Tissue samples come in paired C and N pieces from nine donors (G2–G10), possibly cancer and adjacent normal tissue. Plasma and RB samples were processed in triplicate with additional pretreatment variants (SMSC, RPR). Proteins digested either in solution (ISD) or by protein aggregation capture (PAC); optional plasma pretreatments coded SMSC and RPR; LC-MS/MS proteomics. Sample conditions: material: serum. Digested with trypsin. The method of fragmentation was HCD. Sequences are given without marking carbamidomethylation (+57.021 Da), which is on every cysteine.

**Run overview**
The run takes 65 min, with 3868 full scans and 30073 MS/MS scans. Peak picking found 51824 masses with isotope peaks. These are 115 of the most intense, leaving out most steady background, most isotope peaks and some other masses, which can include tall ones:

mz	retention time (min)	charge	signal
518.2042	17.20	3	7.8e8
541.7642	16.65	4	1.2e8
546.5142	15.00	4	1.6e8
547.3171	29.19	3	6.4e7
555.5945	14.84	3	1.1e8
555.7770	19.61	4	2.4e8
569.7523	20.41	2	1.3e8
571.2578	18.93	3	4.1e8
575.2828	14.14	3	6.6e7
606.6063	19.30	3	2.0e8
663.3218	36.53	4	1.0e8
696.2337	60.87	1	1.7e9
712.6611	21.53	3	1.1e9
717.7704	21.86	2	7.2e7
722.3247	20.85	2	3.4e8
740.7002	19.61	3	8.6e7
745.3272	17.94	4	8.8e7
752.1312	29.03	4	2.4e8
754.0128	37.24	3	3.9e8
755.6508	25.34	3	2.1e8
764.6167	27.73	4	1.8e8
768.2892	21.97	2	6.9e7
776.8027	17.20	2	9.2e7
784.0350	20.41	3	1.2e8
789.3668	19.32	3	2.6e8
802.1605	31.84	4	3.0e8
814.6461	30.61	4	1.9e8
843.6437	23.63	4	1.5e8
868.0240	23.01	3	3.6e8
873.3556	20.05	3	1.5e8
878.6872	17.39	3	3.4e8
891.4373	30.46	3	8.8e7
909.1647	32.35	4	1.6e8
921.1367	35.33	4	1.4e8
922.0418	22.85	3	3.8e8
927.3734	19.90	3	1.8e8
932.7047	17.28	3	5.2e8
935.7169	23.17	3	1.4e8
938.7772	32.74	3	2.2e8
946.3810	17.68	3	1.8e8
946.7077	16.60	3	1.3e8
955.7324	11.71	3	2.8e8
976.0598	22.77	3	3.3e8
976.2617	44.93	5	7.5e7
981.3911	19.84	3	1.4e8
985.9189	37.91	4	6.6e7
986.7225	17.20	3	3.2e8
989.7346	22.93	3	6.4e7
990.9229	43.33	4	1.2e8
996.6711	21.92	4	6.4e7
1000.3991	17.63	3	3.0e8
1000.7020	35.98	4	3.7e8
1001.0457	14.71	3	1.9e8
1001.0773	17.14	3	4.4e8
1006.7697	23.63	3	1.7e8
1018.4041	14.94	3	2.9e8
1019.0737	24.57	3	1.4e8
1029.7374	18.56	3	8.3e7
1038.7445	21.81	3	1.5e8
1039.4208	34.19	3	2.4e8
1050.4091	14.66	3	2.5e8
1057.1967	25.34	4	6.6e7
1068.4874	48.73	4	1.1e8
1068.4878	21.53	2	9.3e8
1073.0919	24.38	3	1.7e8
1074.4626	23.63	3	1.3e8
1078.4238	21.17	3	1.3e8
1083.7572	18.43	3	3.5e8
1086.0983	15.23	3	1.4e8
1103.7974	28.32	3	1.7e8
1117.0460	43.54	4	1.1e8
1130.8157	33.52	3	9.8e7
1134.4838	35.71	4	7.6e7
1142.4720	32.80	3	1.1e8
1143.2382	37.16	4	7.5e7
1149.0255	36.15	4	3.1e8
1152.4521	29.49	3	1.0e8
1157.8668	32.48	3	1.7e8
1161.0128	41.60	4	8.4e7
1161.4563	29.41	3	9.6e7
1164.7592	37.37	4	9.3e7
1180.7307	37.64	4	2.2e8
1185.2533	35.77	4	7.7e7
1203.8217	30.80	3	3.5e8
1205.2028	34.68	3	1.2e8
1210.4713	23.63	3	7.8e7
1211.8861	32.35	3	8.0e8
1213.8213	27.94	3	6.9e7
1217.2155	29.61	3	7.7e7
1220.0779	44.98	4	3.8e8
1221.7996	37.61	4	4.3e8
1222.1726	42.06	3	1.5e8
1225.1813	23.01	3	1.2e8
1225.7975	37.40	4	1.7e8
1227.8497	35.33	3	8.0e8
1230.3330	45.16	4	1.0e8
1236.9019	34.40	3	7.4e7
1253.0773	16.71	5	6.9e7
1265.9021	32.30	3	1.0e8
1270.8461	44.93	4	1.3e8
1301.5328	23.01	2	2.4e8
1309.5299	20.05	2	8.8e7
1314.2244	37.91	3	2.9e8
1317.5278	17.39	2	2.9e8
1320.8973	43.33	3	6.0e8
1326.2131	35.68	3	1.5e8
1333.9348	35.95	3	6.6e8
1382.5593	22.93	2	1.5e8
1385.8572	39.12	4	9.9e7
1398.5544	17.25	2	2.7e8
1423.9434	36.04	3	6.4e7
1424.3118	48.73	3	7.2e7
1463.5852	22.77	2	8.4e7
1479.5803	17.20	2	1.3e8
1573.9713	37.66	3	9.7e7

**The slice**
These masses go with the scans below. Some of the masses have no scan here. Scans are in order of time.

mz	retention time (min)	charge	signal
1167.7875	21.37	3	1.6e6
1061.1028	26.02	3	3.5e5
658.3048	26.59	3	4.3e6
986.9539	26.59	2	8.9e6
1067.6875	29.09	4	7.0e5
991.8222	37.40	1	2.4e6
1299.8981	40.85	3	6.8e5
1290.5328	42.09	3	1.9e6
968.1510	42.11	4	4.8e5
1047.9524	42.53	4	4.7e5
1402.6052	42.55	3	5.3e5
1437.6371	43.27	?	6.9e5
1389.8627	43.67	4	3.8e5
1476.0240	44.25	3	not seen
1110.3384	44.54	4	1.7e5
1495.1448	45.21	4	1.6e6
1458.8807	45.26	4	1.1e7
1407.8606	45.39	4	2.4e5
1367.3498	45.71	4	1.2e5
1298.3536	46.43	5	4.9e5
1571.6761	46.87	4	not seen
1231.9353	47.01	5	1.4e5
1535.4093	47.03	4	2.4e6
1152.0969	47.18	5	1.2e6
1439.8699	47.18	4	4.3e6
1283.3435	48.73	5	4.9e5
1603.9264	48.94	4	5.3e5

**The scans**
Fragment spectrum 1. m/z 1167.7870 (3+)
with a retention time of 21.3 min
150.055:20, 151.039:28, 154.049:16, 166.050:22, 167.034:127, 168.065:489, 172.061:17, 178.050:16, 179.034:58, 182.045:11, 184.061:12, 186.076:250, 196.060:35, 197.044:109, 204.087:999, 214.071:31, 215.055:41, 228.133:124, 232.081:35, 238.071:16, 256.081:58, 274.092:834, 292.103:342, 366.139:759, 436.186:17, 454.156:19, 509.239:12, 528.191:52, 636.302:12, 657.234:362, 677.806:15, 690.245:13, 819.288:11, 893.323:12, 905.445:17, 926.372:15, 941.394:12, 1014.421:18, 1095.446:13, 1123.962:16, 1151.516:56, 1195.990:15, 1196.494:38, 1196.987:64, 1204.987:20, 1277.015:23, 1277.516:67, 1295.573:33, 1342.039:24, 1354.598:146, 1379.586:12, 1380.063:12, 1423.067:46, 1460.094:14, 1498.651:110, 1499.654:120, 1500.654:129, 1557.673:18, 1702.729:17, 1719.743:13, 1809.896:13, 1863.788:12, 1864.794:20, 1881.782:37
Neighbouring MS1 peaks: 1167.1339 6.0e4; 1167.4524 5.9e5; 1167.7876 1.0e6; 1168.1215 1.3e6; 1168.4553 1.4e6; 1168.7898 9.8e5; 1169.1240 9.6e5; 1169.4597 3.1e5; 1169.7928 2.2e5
Putative peptide: GVN[Glycan:HexNAc4Hex5NeuAc2]VCQETCTK picked at isotope +1 (prob. 90%)
Interpreted peaks:
168.07	oxonium HexNAc-2H2O
186.08	oxonium HexNAc-H2O
204.09	oxonium HexNAc
274.09	oxonium NeuAc-H2O
292.10	oxonium NeuAc
366.14	oxonium HexHexNAc
509.24	y4
528.19	oxonium Hex2HexNAc
657.23	oxonium HexHexNAcNeuAc
926.37	y7
1295.57	Y0
1498.65	Y1
1499.65	Y1 isotope
1500.65	Y1 2nd isotope
1863.79	Y3
1864.79	Y3 isotope

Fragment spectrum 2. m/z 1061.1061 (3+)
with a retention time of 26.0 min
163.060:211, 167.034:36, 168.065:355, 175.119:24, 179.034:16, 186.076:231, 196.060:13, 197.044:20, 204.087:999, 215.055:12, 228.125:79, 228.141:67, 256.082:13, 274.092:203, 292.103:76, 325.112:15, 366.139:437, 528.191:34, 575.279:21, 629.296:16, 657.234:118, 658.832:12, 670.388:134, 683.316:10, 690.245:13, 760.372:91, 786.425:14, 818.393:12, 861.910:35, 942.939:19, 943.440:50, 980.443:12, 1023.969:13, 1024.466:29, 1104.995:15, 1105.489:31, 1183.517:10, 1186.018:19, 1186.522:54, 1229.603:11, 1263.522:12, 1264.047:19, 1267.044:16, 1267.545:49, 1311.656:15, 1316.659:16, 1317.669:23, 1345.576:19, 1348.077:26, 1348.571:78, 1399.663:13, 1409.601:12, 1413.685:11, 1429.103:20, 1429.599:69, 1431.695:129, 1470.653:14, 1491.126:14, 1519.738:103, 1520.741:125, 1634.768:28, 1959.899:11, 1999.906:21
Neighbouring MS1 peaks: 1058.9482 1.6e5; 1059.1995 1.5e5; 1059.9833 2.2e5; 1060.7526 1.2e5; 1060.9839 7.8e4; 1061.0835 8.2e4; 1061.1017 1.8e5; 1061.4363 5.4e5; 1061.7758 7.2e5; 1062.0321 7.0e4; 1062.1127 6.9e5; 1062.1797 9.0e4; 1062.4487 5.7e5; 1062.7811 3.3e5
Putative peptide: VNSTELFHVDR, glycosylated (about 1865 Da of glycan, composition uncertain) (prob. 90%)
Interpreted peaks:
168.07	oxonium HexNAc-2H2O
175.12	y1
186.08	oxonium HexNAc-H2O
204.09	oxonium HexNAc
366.14	oxonium HexHexNAc
528.19	oxonium Hex2HexNAc
658.83	Y0²⁺
760.37	Y1²⁺
786.43	y6
861.91	Y2²⁺
942.94	Y3²⁺
1023.97	Y4²⁺
1024.47	Y4²⁺ isotope
1105.00	Y5²⁺
1105.49	Y5²⁺ isotope
1316.66	Y0
1317.67	Y0 isotope
1519.74	Y1
1520.74	Y1 isotope

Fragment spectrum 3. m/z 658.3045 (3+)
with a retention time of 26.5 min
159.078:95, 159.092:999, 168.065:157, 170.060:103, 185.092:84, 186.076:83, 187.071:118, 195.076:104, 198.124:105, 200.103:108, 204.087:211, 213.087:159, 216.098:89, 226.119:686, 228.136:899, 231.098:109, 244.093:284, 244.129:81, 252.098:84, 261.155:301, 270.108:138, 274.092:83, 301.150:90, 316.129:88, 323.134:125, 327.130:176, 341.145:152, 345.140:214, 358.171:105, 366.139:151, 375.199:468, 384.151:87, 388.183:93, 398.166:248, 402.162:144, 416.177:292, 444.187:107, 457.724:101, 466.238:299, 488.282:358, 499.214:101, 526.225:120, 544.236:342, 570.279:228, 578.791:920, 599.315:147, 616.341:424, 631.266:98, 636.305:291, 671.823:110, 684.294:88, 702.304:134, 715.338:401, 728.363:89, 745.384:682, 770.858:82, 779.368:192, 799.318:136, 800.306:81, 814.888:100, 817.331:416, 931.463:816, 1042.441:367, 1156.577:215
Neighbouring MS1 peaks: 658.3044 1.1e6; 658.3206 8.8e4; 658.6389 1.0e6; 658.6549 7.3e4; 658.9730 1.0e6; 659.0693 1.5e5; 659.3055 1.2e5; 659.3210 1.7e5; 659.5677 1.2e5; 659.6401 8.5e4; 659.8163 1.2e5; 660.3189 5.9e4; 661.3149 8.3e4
Putative peptide: GGETAQSADPQWEQLNNK (prob. 99%)
Interpreted peaks:
159.08	int(SA)
159.09	imm W
185.09	int(DP-CO)
187.07	int(GE)
198.12	int(PQ-CO)
200.10	int(AQ)
213.09	int(DP)
216.10	a3
226.12	int(PQ)
228.14	int(LN)
231.10	int(ET)
244.09	b3
244.13	y2-NH3
261.16	y2
301.15	int(TAQ)
316.13	int(WE)
327.13	b4-H2O
341.15	int(DPQ)
345.14	b4
358.17	y3-NH3
375.20	y3
388.18	a5
398.17	b5-H2O
402.16	int(QSAD)
416.18	b5
444.19	int(QWE)
457.72	y7-NH3²⁺
466.24	y7²⁺
488.28	y4
526.23	b6-H2O
544.24	b6
570.28	y9-NH3²⁺
578.79	y9²⁺
599.32	y5-NH3
616.34	y5
631.27	b7
636.31	y10²⁺
671.82	y11²⁺
684.29	b8-H2O
702.30	b8
715.34	y12²⁺
728.36	y6-NH3
745.38	y6
770.86	y13-NH3²⁺
779.37	y13²⁺
799.32	b9-H2O
800.31	b9-NH3
814.89	y14²⁺
817.33	b9
931.46	y7
1042.44	b11
1156.58	y9

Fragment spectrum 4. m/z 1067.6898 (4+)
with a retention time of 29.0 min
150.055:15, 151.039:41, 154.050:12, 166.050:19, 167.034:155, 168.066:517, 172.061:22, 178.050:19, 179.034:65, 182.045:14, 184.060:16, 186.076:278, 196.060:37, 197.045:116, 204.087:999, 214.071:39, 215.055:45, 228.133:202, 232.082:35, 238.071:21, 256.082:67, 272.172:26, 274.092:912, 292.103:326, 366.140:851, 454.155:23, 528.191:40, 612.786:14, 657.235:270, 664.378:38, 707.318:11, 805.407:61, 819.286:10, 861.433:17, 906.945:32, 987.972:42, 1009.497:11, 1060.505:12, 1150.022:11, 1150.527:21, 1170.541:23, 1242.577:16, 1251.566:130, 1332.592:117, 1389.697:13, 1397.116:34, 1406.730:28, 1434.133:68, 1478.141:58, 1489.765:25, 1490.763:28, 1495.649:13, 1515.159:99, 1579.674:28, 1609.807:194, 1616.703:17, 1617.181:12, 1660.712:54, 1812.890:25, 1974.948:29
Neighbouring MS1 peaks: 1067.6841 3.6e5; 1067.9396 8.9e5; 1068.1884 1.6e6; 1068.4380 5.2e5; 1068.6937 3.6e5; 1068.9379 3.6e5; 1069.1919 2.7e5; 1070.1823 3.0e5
Putative peptide: GLN[Glycan:HexNAc5Hex6NeuAc3]LTEDTYKPR (prob. 90%)
Interpreted peaks:
168.07	oxonium HexNAc-2H2O
186.08	oxonium HexNAc-H2O
204.09	oxonium HexNAc
228.13	int(LN)
272.17	y2
274.09	oxonium NeuAc-H2O
292.10	oxonium NeuAc
366.14	oxonium HexHexNAc
528.19	oxonium Hex2HexNAc
657.24	oxonium HexHexNAcNeuAc
664.38	y5
805.41	Y1²⁺
906.95	Y2²⁺
987.97	Y3²⁺
1009.50	y8
1150.02	Y5²⁺
1150.53	Y5²⁺ isotope
1406.73	Y0
1609.81	Y1
1812.89	Y2
1974.95	Y3

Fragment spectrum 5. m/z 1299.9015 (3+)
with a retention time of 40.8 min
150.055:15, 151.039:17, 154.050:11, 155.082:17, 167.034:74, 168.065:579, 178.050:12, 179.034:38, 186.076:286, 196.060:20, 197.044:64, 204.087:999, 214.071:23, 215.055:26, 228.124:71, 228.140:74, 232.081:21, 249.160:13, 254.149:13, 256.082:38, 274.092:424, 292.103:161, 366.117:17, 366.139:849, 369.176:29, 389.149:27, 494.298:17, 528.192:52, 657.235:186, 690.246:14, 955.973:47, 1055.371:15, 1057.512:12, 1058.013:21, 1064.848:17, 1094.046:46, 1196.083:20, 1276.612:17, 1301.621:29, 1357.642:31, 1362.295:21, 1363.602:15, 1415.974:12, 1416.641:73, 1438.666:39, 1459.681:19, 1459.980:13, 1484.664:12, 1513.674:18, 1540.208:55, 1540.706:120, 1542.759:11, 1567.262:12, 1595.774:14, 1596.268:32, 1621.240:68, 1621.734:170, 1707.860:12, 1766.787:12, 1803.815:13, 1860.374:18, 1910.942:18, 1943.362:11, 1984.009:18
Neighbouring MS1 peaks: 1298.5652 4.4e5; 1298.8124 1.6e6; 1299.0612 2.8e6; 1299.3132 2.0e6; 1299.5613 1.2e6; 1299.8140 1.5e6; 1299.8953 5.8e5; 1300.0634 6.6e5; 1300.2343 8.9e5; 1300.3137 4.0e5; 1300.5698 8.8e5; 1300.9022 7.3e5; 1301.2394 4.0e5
Putative peptide: no confident match

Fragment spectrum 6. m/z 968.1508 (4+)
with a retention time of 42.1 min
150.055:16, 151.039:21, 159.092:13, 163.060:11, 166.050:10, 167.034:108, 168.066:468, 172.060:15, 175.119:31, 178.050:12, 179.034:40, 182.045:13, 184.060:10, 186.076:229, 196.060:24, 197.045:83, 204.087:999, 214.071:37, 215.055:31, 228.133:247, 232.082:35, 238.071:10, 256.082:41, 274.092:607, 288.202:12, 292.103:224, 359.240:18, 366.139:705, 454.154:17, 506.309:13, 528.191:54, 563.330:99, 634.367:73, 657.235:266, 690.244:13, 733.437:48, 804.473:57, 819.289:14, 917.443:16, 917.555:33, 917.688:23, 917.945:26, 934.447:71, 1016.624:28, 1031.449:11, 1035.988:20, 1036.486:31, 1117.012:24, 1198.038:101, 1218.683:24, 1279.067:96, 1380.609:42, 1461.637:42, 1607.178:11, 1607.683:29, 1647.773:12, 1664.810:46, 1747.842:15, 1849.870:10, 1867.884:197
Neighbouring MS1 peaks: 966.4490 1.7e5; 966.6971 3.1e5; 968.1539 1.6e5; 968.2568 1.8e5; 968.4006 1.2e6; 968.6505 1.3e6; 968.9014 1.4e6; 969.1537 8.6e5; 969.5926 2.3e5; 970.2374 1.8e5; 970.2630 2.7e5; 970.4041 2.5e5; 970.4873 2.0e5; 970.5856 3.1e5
Putative peptide: GCN[Glycan:HexNAc4Hex5NeuAc2]DSDVLAVAGFALR (prob. 90%)
Interpreted peaks:
168.07	oxonium HexNAc-2H2O
175.12	y1
186.08	oxonium HexNAc-H2O
204.09	oxonium HexNAc
228.13	int(VAG)
274.09	oxonium NeuAc-H2O
288.20	y2
292.10	oxonium NeuAc
359.24	y3
366.14	oxonium HexHexNAc
506.31	y4
528.19	oxonium Hex2HexNAc
563.33	y5
634.37	y6
657.24	oxonium HexHexNAcNeuAc
733.44	y7
804.47	y8
917.56	y9
934.45	Y1²⁺
1016.62	y10
1031.45	b10
1035.99	Y2²⁺
1036.49	Y2²⁺ isotope
1117.01	Y3²⁺
1198.04	Y4²⁺
1218.68	y12
1279.07	Y5²⁺
1664.81	Y0
1867.88	Y1

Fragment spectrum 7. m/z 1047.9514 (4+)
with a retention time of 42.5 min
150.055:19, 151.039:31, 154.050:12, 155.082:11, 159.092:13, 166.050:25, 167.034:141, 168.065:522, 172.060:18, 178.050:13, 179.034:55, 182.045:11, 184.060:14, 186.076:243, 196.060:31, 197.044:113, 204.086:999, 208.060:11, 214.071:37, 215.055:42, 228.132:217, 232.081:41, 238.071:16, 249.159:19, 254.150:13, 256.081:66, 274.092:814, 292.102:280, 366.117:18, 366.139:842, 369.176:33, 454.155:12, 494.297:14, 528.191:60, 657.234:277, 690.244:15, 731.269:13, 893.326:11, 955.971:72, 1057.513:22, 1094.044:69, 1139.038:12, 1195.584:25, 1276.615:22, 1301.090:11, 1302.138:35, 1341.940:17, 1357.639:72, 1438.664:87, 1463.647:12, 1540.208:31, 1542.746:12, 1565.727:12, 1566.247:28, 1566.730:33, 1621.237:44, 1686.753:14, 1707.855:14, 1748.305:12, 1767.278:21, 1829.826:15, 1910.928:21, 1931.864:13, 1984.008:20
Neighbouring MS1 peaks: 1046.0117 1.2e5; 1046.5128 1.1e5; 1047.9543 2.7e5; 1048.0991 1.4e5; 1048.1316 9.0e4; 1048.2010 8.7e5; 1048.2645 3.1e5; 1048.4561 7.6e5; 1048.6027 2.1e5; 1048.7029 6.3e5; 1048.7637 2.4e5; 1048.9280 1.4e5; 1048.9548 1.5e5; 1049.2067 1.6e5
Putative peptide: unknown

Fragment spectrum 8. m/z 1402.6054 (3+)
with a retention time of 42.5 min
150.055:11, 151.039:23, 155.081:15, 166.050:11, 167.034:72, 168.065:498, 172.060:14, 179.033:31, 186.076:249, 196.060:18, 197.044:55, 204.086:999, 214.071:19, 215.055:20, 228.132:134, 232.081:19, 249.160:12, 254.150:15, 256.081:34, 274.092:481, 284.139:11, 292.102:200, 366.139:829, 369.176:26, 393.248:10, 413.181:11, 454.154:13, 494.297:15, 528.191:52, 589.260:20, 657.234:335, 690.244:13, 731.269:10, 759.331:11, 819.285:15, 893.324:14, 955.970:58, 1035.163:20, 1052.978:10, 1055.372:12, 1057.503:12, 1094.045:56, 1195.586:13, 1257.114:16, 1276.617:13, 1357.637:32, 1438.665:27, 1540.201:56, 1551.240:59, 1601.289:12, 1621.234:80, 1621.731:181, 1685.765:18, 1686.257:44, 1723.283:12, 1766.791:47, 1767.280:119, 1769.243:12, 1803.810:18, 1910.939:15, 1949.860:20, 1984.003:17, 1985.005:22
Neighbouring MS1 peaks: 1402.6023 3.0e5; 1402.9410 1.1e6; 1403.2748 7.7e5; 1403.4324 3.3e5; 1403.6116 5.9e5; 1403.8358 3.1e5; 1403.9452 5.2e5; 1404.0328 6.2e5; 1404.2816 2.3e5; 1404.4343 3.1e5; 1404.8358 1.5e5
Putative peptide: no confident match

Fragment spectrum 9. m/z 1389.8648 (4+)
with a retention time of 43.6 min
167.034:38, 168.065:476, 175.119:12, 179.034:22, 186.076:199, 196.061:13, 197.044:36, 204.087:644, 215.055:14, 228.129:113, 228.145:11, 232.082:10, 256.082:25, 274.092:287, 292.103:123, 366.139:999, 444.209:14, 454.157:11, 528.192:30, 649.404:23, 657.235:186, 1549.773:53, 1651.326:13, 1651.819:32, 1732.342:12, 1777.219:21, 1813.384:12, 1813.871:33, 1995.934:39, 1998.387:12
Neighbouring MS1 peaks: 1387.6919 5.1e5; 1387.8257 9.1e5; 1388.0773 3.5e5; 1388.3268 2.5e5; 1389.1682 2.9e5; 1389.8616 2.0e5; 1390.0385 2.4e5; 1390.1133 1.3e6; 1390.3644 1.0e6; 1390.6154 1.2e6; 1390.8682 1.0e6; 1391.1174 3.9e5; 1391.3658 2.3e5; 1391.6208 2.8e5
Putative peptide: no peptide assigned

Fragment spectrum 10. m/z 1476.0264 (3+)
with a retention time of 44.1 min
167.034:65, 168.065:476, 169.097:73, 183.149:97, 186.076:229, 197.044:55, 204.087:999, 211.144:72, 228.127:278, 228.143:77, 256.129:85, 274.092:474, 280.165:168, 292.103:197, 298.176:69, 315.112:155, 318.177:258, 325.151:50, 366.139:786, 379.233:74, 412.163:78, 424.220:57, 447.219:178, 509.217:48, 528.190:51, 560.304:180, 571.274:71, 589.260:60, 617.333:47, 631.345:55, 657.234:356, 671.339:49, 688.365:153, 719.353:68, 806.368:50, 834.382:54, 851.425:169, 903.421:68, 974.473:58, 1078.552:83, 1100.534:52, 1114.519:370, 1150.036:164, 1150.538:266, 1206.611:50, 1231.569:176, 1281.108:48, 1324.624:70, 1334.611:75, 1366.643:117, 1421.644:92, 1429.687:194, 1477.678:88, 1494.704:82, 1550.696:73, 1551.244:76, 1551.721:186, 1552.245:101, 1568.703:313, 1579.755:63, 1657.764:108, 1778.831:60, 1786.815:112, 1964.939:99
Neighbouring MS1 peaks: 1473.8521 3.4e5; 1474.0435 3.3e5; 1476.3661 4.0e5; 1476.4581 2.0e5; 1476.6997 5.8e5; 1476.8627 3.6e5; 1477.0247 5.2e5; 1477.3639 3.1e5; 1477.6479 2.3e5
Putative peptide: CGPPPPIDNGDITSFPLSVYAPASSVEYQCQNLYQLEGNK (prob. 99%)
Interpreted peaks:
256.13	int(PAS)
280.17	int(PLS-H2O)
298.18	int(PLS)
315.11	b3
318.18	y3
412.16	b4
447.22	y4
509.22	b5
560.30	y5
571.27	int(PASSVE)
617.33	int(PPPPID)
631.35	int(PLSVYA)
671.34	y6-NH3
688.37	y6
719.35	b7
834.38	b8
851.43	y7
1078.55	y9
1114.52	y19²⁺
1150.04	y20²⁺
1150.54	y20²⁺ isotope
1206.61	y10
1231.57	y21²⁺
1281.11	y22²⁺
1324.62	y23²⁺
1334.61	b13
1366.64	y11
1421.64	b14
1429.69	y25²⁺
1477.68	y12-NH3
1494.70	y12
1550.70	b15-H2O
1568.70	b15
1657.76	y13
1778.83	b17
1786.82	y14
1964.94	b19

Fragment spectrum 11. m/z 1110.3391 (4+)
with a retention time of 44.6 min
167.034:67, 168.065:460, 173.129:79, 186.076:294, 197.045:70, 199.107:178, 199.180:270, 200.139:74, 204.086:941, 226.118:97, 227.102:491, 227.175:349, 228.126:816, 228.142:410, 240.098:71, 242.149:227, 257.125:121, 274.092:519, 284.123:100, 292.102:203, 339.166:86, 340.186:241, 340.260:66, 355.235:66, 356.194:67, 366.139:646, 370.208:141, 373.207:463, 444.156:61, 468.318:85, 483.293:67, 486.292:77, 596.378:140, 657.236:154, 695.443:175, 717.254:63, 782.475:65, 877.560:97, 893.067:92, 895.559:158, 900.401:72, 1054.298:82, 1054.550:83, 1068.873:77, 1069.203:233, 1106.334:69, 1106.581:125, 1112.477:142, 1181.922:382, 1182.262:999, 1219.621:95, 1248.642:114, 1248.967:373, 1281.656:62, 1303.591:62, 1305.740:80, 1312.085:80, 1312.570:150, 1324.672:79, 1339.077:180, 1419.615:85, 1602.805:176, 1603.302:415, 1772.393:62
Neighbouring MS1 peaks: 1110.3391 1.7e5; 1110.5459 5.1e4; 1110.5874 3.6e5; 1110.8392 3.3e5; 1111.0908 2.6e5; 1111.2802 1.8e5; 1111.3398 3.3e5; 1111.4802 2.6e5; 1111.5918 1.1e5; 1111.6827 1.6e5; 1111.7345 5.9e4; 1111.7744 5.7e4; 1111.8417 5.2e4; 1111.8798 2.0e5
Putative peptide: LLLQQVSLPELPGEYSMKVTGEGCVYLQTSLKYNILPEK (prob. 90%)
Interpreted peaks:
199.18	a2
227.18	b2
284.12	int(PGE)
340.19	int(LPE)
340.26	b3
355.24	int(LLQ)
356.19	int(QQV)
370.21	int(LQQ)
373.21	y3
468.32	b4
483.29	int(LLQQ)
486.29	y4
596.38	b5
695.44	b6
782.48	b7
877.56	b8-H2O
895.56	b8
1068.87	y28³⁺
1069.20	y28³⁺ isotope
1106.58	y19²⁺
1181.92	y31³⁺
1182.26	y31³⁺ isotope
1219.62	y32³⁺
1248.64	y33³⁺
1248.97	y33³⁺ isotope
1281.66	y34³⁺
1305.74	y11
1602.81	y28²⁺
1603.30	y28²⁺ isotope
1772.39	y31²⁺

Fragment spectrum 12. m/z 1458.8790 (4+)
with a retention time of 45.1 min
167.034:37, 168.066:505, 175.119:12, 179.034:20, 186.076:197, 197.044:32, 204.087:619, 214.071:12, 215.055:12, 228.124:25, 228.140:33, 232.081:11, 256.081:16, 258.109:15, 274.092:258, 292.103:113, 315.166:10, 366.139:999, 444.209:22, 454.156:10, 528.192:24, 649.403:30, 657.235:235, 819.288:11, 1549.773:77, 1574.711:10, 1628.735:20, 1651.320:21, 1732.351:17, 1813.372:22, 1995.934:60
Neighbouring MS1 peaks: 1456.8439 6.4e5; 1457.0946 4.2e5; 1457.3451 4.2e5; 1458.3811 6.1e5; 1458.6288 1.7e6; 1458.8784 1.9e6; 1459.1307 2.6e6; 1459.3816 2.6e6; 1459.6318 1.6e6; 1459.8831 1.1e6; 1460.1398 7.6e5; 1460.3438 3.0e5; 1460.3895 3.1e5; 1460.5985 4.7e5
Putative peptide: no reliable match

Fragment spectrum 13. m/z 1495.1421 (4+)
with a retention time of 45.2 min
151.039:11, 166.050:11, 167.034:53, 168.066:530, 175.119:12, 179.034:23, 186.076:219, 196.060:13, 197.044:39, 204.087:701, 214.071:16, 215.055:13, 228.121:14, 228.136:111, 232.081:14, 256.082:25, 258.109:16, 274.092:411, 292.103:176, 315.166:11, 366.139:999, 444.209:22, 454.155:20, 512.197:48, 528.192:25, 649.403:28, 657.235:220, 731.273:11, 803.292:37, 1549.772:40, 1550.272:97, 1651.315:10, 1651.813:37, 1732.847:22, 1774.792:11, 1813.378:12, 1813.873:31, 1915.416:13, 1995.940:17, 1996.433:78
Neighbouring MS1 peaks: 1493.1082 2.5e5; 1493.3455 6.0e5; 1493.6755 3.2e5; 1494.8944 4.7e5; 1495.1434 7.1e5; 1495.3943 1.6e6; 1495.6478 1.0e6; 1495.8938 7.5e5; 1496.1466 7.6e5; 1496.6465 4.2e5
Putative peptide: unknown

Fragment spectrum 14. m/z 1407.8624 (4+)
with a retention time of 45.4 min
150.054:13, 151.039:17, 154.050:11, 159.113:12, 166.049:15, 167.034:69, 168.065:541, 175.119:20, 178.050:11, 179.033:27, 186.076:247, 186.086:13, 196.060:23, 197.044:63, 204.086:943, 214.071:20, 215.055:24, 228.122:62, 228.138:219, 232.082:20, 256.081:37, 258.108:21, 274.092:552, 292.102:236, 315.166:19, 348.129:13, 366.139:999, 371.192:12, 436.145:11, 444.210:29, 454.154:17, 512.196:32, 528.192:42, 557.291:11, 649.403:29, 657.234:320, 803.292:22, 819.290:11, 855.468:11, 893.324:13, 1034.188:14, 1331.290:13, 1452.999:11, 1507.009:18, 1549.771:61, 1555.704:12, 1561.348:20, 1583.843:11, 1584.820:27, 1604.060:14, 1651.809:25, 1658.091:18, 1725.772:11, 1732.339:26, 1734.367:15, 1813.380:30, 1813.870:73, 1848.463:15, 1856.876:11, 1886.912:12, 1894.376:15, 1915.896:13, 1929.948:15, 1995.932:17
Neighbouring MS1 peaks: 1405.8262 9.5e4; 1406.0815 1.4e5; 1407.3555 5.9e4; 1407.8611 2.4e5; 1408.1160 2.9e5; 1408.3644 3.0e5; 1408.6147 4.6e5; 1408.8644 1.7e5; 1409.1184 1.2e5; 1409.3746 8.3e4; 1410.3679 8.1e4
Putative peptide: SVQEIQATFFYFTPNKTEDTIFLR, glycosylated (about 2733 Da of glycan, composition uncertain) (prob. 90%)
Interpreted peaks:
159.11	a2
168.07	oxonium HexNAc-2H2O
175.12	y1
186.08	oxonium HexNAc-H2O
204.09	oxonium HexNAc
258.11	int(QE)
274.09	oxonium NeuAc-H2O
292.10	oxonium NeuAc
315.17	b3
366.14	oxonium HexHexNAc
371.19	int(QEI)
444.21	b4
512.20	oxonium HexHexNAcFuc
528.19	oxonium Hex2HexNAc
557.29	b5
649.40	y5
657.23	oxonium HexHexNAcNeuAc
1549.77	Y1²⁺
1732.34	Y3²⁺
1894.38	Y5²⁺

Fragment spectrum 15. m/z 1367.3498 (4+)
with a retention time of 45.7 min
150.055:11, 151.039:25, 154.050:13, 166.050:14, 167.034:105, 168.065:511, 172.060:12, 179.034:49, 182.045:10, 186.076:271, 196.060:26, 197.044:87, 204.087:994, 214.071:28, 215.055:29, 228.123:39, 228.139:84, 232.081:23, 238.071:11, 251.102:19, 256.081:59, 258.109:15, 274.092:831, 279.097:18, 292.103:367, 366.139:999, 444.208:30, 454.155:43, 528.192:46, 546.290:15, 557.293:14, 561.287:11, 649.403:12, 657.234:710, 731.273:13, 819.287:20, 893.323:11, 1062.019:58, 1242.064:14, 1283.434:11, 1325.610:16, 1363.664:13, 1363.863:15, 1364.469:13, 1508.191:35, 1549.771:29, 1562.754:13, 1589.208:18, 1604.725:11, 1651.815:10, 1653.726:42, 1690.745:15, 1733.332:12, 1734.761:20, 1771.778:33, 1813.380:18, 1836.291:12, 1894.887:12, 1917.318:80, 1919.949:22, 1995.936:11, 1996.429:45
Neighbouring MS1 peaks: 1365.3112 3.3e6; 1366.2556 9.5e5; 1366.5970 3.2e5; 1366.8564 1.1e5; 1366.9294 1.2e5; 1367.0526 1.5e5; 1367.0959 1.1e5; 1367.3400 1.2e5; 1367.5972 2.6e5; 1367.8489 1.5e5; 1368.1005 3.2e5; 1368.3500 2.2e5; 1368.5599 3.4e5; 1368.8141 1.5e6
Putative peptide: no confident match

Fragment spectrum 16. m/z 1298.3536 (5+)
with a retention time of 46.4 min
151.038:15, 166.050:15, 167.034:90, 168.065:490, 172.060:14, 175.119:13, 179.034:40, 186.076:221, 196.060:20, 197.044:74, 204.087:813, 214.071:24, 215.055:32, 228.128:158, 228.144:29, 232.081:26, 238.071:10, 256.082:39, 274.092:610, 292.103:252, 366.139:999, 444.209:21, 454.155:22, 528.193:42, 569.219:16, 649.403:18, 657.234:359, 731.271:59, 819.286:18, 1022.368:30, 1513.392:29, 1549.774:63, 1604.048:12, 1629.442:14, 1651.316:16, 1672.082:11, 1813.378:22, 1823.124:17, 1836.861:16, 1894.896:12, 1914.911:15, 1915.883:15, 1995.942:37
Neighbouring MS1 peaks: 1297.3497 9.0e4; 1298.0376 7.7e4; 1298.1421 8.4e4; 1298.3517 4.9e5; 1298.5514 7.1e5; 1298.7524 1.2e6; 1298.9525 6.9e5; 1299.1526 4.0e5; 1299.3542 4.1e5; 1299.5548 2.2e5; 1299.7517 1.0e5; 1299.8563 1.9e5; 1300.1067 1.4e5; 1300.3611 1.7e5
Putative peptide: not identified

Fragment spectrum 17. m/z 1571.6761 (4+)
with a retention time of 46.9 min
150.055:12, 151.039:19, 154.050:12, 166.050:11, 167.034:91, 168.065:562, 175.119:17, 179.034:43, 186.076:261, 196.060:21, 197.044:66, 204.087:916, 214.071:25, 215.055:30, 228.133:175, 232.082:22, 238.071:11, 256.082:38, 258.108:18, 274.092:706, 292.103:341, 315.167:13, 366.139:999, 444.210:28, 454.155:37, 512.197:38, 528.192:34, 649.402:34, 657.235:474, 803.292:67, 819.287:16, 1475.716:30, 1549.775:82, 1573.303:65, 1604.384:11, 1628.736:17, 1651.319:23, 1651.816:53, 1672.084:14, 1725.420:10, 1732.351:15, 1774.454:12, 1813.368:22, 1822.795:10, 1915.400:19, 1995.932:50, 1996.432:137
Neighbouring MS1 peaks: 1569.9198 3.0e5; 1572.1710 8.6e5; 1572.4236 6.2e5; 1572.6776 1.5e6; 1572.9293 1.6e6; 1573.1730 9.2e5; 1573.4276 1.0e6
Putative peptide: no peptide assigned

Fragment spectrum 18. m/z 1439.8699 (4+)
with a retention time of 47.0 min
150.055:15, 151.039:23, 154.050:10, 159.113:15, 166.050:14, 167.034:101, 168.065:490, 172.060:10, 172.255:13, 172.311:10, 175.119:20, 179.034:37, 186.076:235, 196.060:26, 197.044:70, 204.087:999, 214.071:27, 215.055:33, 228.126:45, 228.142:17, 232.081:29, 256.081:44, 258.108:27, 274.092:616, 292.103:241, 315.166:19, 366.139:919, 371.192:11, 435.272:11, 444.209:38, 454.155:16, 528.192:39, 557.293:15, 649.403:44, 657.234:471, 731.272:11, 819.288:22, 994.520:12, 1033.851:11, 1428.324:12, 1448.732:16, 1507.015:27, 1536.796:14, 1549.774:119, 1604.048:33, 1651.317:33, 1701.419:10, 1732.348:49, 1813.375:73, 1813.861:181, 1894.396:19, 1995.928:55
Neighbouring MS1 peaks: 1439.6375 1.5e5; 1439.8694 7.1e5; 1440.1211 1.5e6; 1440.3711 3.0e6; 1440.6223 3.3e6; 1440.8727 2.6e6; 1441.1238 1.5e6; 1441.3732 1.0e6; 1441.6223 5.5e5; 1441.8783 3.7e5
Putative peptide: SVQEIQATFFYFTPN[Glycan:HexNAc5Hex6NeuAc3]KTEDTIFLR (prob. 90%)
Interpreted peaks:
159.11	a2
168.07	oxonium HexNAc-2H2O
175.12	y1
186.08	oxonium HexNAc-H2O
204.09	oxonium HexNAc
258.11	int(QE)
274.09	oxonium NeuAc-H2O
292.10	oxonium NeuAc
315.17	b3
366.14	oxonium HexHexNAc
371.19	int(QEI)
435.27	y3
444.21	b4
528.19	oxonium Hex2HexNAc
557.29	b5
649.40	y5
657.23	oxonium HexHexNAcNeuAc
994.52	y8
1549.77	Y1²⁺
1651.32	Y2²⁺
1732.35	Y3²⁺
1813.38	Y4²⁺
1894.40	Y5²⁺

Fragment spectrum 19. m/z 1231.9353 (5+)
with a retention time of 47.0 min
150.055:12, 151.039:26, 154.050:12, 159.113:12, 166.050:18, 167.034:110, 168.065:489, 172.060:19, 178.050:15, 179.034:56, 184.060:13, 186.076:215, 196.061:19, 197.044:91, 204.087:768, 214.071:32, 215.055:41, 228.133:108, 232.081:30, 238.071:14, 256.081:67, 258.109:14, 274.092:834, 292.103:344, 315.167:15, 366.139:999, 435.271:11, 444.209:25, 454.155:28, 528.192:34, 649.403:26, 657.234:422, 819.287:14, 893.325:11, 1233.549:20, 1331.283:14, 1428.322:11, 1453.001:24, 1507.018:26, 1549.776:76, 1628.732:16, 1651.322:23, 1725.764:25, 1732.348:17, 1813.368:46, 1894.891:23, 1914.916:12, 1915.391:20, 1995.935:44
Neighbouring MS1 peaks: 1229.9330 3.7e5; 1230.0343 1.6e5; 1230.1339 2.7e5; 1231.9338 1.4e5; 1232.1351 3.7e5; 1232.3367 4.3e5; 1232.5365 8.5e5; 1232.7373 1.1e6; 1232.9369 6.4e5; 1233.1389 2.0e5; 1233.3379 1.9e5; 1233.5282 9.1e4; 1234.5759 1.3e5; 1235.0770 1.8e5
Putative peptide: no confident match

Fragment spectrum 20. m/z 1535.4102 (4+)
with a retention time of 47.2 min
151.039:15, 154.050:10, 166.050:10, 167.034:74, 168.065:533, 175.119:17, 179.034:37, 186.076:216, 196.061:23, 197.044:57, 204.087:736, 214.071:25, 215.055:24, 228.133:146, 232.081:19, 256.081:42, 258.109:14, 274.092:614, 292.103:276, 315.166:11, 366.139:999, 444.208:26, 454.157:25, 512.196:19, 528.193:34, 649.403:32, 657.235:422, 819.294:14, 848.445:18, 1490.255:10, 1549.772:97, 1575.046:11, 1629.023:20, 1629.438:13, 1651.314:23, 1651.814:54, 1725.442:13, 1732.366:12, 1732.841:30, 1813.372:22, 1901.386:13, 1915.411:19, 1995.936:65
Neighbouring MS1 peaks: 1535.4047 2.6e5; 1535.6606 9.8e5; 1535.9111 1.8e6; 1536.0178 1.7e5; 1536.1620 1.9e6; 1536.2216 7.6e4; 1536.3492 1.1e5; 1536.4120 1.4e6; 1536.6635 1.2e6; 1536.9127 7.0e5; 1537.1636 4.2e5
Putative peptide: no peptide assigned

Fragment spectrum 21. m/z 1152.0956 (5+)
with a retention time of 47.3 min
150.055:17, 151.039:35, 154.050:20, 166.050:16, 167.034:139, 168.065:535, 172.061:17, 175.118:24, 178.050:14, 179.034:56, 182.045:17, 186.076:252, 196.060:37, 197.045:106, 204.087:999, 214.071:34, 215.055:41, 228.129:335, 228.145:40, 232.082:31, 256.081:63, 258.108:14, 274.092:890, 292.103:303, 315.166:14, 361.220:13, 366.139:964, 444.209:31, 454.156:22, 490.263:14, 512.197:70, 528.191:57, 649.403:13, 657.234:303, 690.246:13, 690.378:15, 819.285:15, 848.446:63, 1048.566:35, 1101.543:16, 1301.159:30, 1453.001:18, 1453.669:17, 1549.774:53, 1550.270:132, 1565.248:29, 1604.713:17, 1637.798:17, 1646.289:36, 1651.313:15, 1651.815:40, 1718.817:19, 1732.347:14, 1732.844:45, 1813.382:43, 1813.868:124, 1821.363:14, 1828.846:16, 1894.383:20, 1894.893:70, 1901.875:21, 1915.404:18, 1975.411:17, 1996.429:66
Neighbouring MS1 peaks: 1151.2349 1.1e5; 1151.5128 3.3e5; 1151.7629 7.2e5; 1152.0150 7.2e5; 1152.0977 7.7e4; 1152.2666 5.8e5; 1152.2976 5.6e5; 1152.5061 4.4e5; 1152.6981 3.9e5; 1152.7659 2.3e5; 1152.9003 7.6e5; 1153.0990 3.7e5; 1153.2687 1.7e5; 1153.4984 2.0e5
Putative peptide: no peptide assigned

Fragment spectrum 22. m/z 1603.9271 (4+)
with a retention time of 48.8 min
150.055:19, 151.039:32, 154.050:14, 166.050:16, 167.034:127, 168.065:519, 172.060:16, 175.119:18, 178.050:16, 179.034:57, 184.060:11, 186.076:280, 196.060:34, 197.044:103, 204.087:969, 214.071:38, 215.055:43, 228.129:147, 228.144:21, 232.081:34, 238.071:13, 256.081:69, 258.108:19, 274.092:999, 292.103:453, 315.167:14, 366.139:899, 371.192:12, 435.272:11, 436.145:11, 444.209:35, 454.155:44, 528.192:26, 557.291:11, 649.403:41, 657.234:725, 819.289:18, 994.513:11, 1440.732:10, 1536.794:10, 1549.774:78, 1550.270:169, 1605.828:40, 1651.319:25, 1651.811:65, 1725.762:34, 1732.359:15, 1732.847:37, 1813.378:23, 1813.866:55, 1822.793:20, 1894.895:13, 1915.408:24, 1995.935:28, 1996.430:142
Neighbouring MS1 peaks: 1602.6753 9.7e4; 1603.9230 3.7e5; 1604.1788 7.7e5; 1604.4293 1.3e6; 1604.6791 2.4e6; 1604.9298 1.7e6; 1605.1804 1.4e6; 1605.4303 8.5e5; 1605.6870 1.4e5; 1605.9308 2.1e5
Putative peptide: SVQEIQATFFYFTPN[Glycan:HexNAc6Hex7NeuAc4]KTEDTIFLR (prob. 90%)
Interpreted peaks:
168.07	oxonium HexNAc-2H2O
175.12	y1
186.08	oxonium HexNAc-H2O
204.09	oxonium HexNAc
258.11	int(QE)
274.09	oxonium NeuAc-H2O
292.10	oxonium NeuAc
315.17	b3
366.14	oxonium HexHexNAc
371.19	int(QEI)
435.27	y3
444.21	b4
528.19	oxonium Hex2HexNAc
557.29	b5
649.40	y5
657.23	oxonium HexHexNAcNeuAc
994.51	y8
1549.77	Y1²⁺
1550.27	Y1²⁺ isotope
1651.32	Y2²⁺
1651.81	Y2²⁺ isotope
1813.38	Y4²⁺
1813.87	Y4²⁺ isotope

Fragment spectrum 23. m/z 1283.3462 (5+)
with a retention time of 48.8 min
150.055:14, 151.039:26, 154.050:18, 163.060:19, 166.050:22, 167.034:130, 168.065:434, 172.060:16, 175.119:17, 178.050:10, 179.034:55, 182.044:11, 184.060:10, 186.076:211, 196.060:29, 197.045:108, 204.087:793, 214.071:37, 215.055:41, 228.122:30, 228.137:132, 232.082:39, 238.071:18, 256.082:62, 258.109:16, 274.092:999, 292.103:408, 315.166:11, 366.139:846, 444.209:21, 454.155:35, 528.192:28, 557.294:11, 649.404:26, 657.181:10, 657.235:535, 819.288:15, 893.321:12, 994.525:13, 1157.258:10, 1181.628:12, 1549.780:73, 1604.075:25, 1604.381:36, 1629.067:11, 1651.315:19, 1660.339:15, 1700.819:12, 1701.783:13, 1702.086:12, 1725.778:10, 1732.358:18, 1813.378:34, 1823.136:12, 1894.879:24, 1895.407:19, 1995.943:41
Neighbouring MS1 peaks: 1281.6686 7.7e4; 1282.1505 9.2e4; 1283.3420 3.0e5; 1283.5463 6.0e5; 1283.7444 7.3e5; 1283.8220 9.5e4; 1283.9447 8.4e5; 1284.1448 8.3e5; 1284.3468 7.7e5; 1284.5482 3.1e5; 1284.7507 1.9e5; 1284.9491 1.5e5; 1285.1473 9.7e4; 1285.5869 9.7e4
Putative peptide: SVQEIQATFFYFTPN[Glycan:HexNAc6Hex7NeuAc4]KTEDTIFLR (prob. 90%)
Interpreted peaks:
168.07	oxonium HexNAc-2H2O
175.12	y1
186.08	oxonium HexNAc-H2O
204.09	oxonium HexNAc
258.11	int(QE)
274.09	oxonium NeuAc-H2O
292.10	oxonium NeuAc
315.17	b3
366.14	oxonium HexHexNAc
444.21	b4
528.19	oxonium Hex2HexNAc
557.29	b5
649.40	y5
657.24	oxonium HexHexNAcNeuAc
994.53	y8
1549.78	Y1²⁺
1651.32	Y2²⁺
1813.38	Y4²⁺

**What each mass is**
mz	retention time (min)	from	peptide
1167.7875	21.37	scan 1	GVN[Glycan:HexNAc4Hex5NeuAc2]VCQETCTK picked at isotope +1
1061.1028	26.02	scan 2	VNSTELFHVDR plus an N-glycan near 1865 Da; its composition is open
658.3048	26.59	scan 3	GGETAQSADPQWEQLNNK
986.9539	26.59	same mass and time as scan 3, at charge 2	GGETAQSADPQWEQLNNK
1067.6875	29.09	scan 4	GLN[Glycan:HexNAc5Hex6NeuAc3]LTEDTYKPR
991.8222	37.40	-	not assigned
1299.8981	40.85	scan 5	not assigned
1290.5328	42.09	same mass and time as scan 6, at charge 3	GCN[Glycan:HexNAc4Hex5NeuAc2]DSDVLAVAGFALR
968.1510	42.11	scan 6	GCN[Glycan:HexNAc4Hex5NeuAc2]DSDVLAVAGFALR
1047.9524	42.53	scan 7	not assigned
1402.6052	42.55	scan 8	not assigned
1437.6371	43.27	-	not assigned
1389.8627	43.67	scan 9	not assigned
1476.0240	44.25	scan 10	CGPPPPIDNGDITSFPLSVYAPASSVEYQCQNLYQLEGNK
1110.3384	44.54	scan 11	LLLQQVSLPELPGEYSMKVTGEGCVYLQTSLKYNILPEK
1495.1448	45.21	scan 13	not assigned
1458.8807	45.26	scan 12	not assigned
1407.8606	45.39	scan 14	SVQEIQATFFYFTPNKTEDTIFLR, glycosylated (about 2733 Da of glycan, composition uncertain)
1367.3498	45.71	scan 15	not assigned
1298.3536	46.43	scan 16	not assigned
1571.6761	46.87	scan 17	not assigned
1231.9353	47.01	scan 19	not assigned
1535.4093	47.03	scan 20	not assigned
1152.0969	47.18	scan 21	not assigned
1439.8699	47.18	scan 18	SVQEIQATFFYFTPN[Glycan:HexNAc5Hex6NeuAc3]KTEDTIFLR
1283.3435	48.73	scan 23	SVQEIQATFFYFTPN[Glycan:HexNAc6Hex7NeuAc4]KTEDTIFLR
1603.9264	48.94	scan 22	SVQEIQATFFYFTPN[Glycan:HexNAc6Hex7NeuAc4]KTEDTIFLR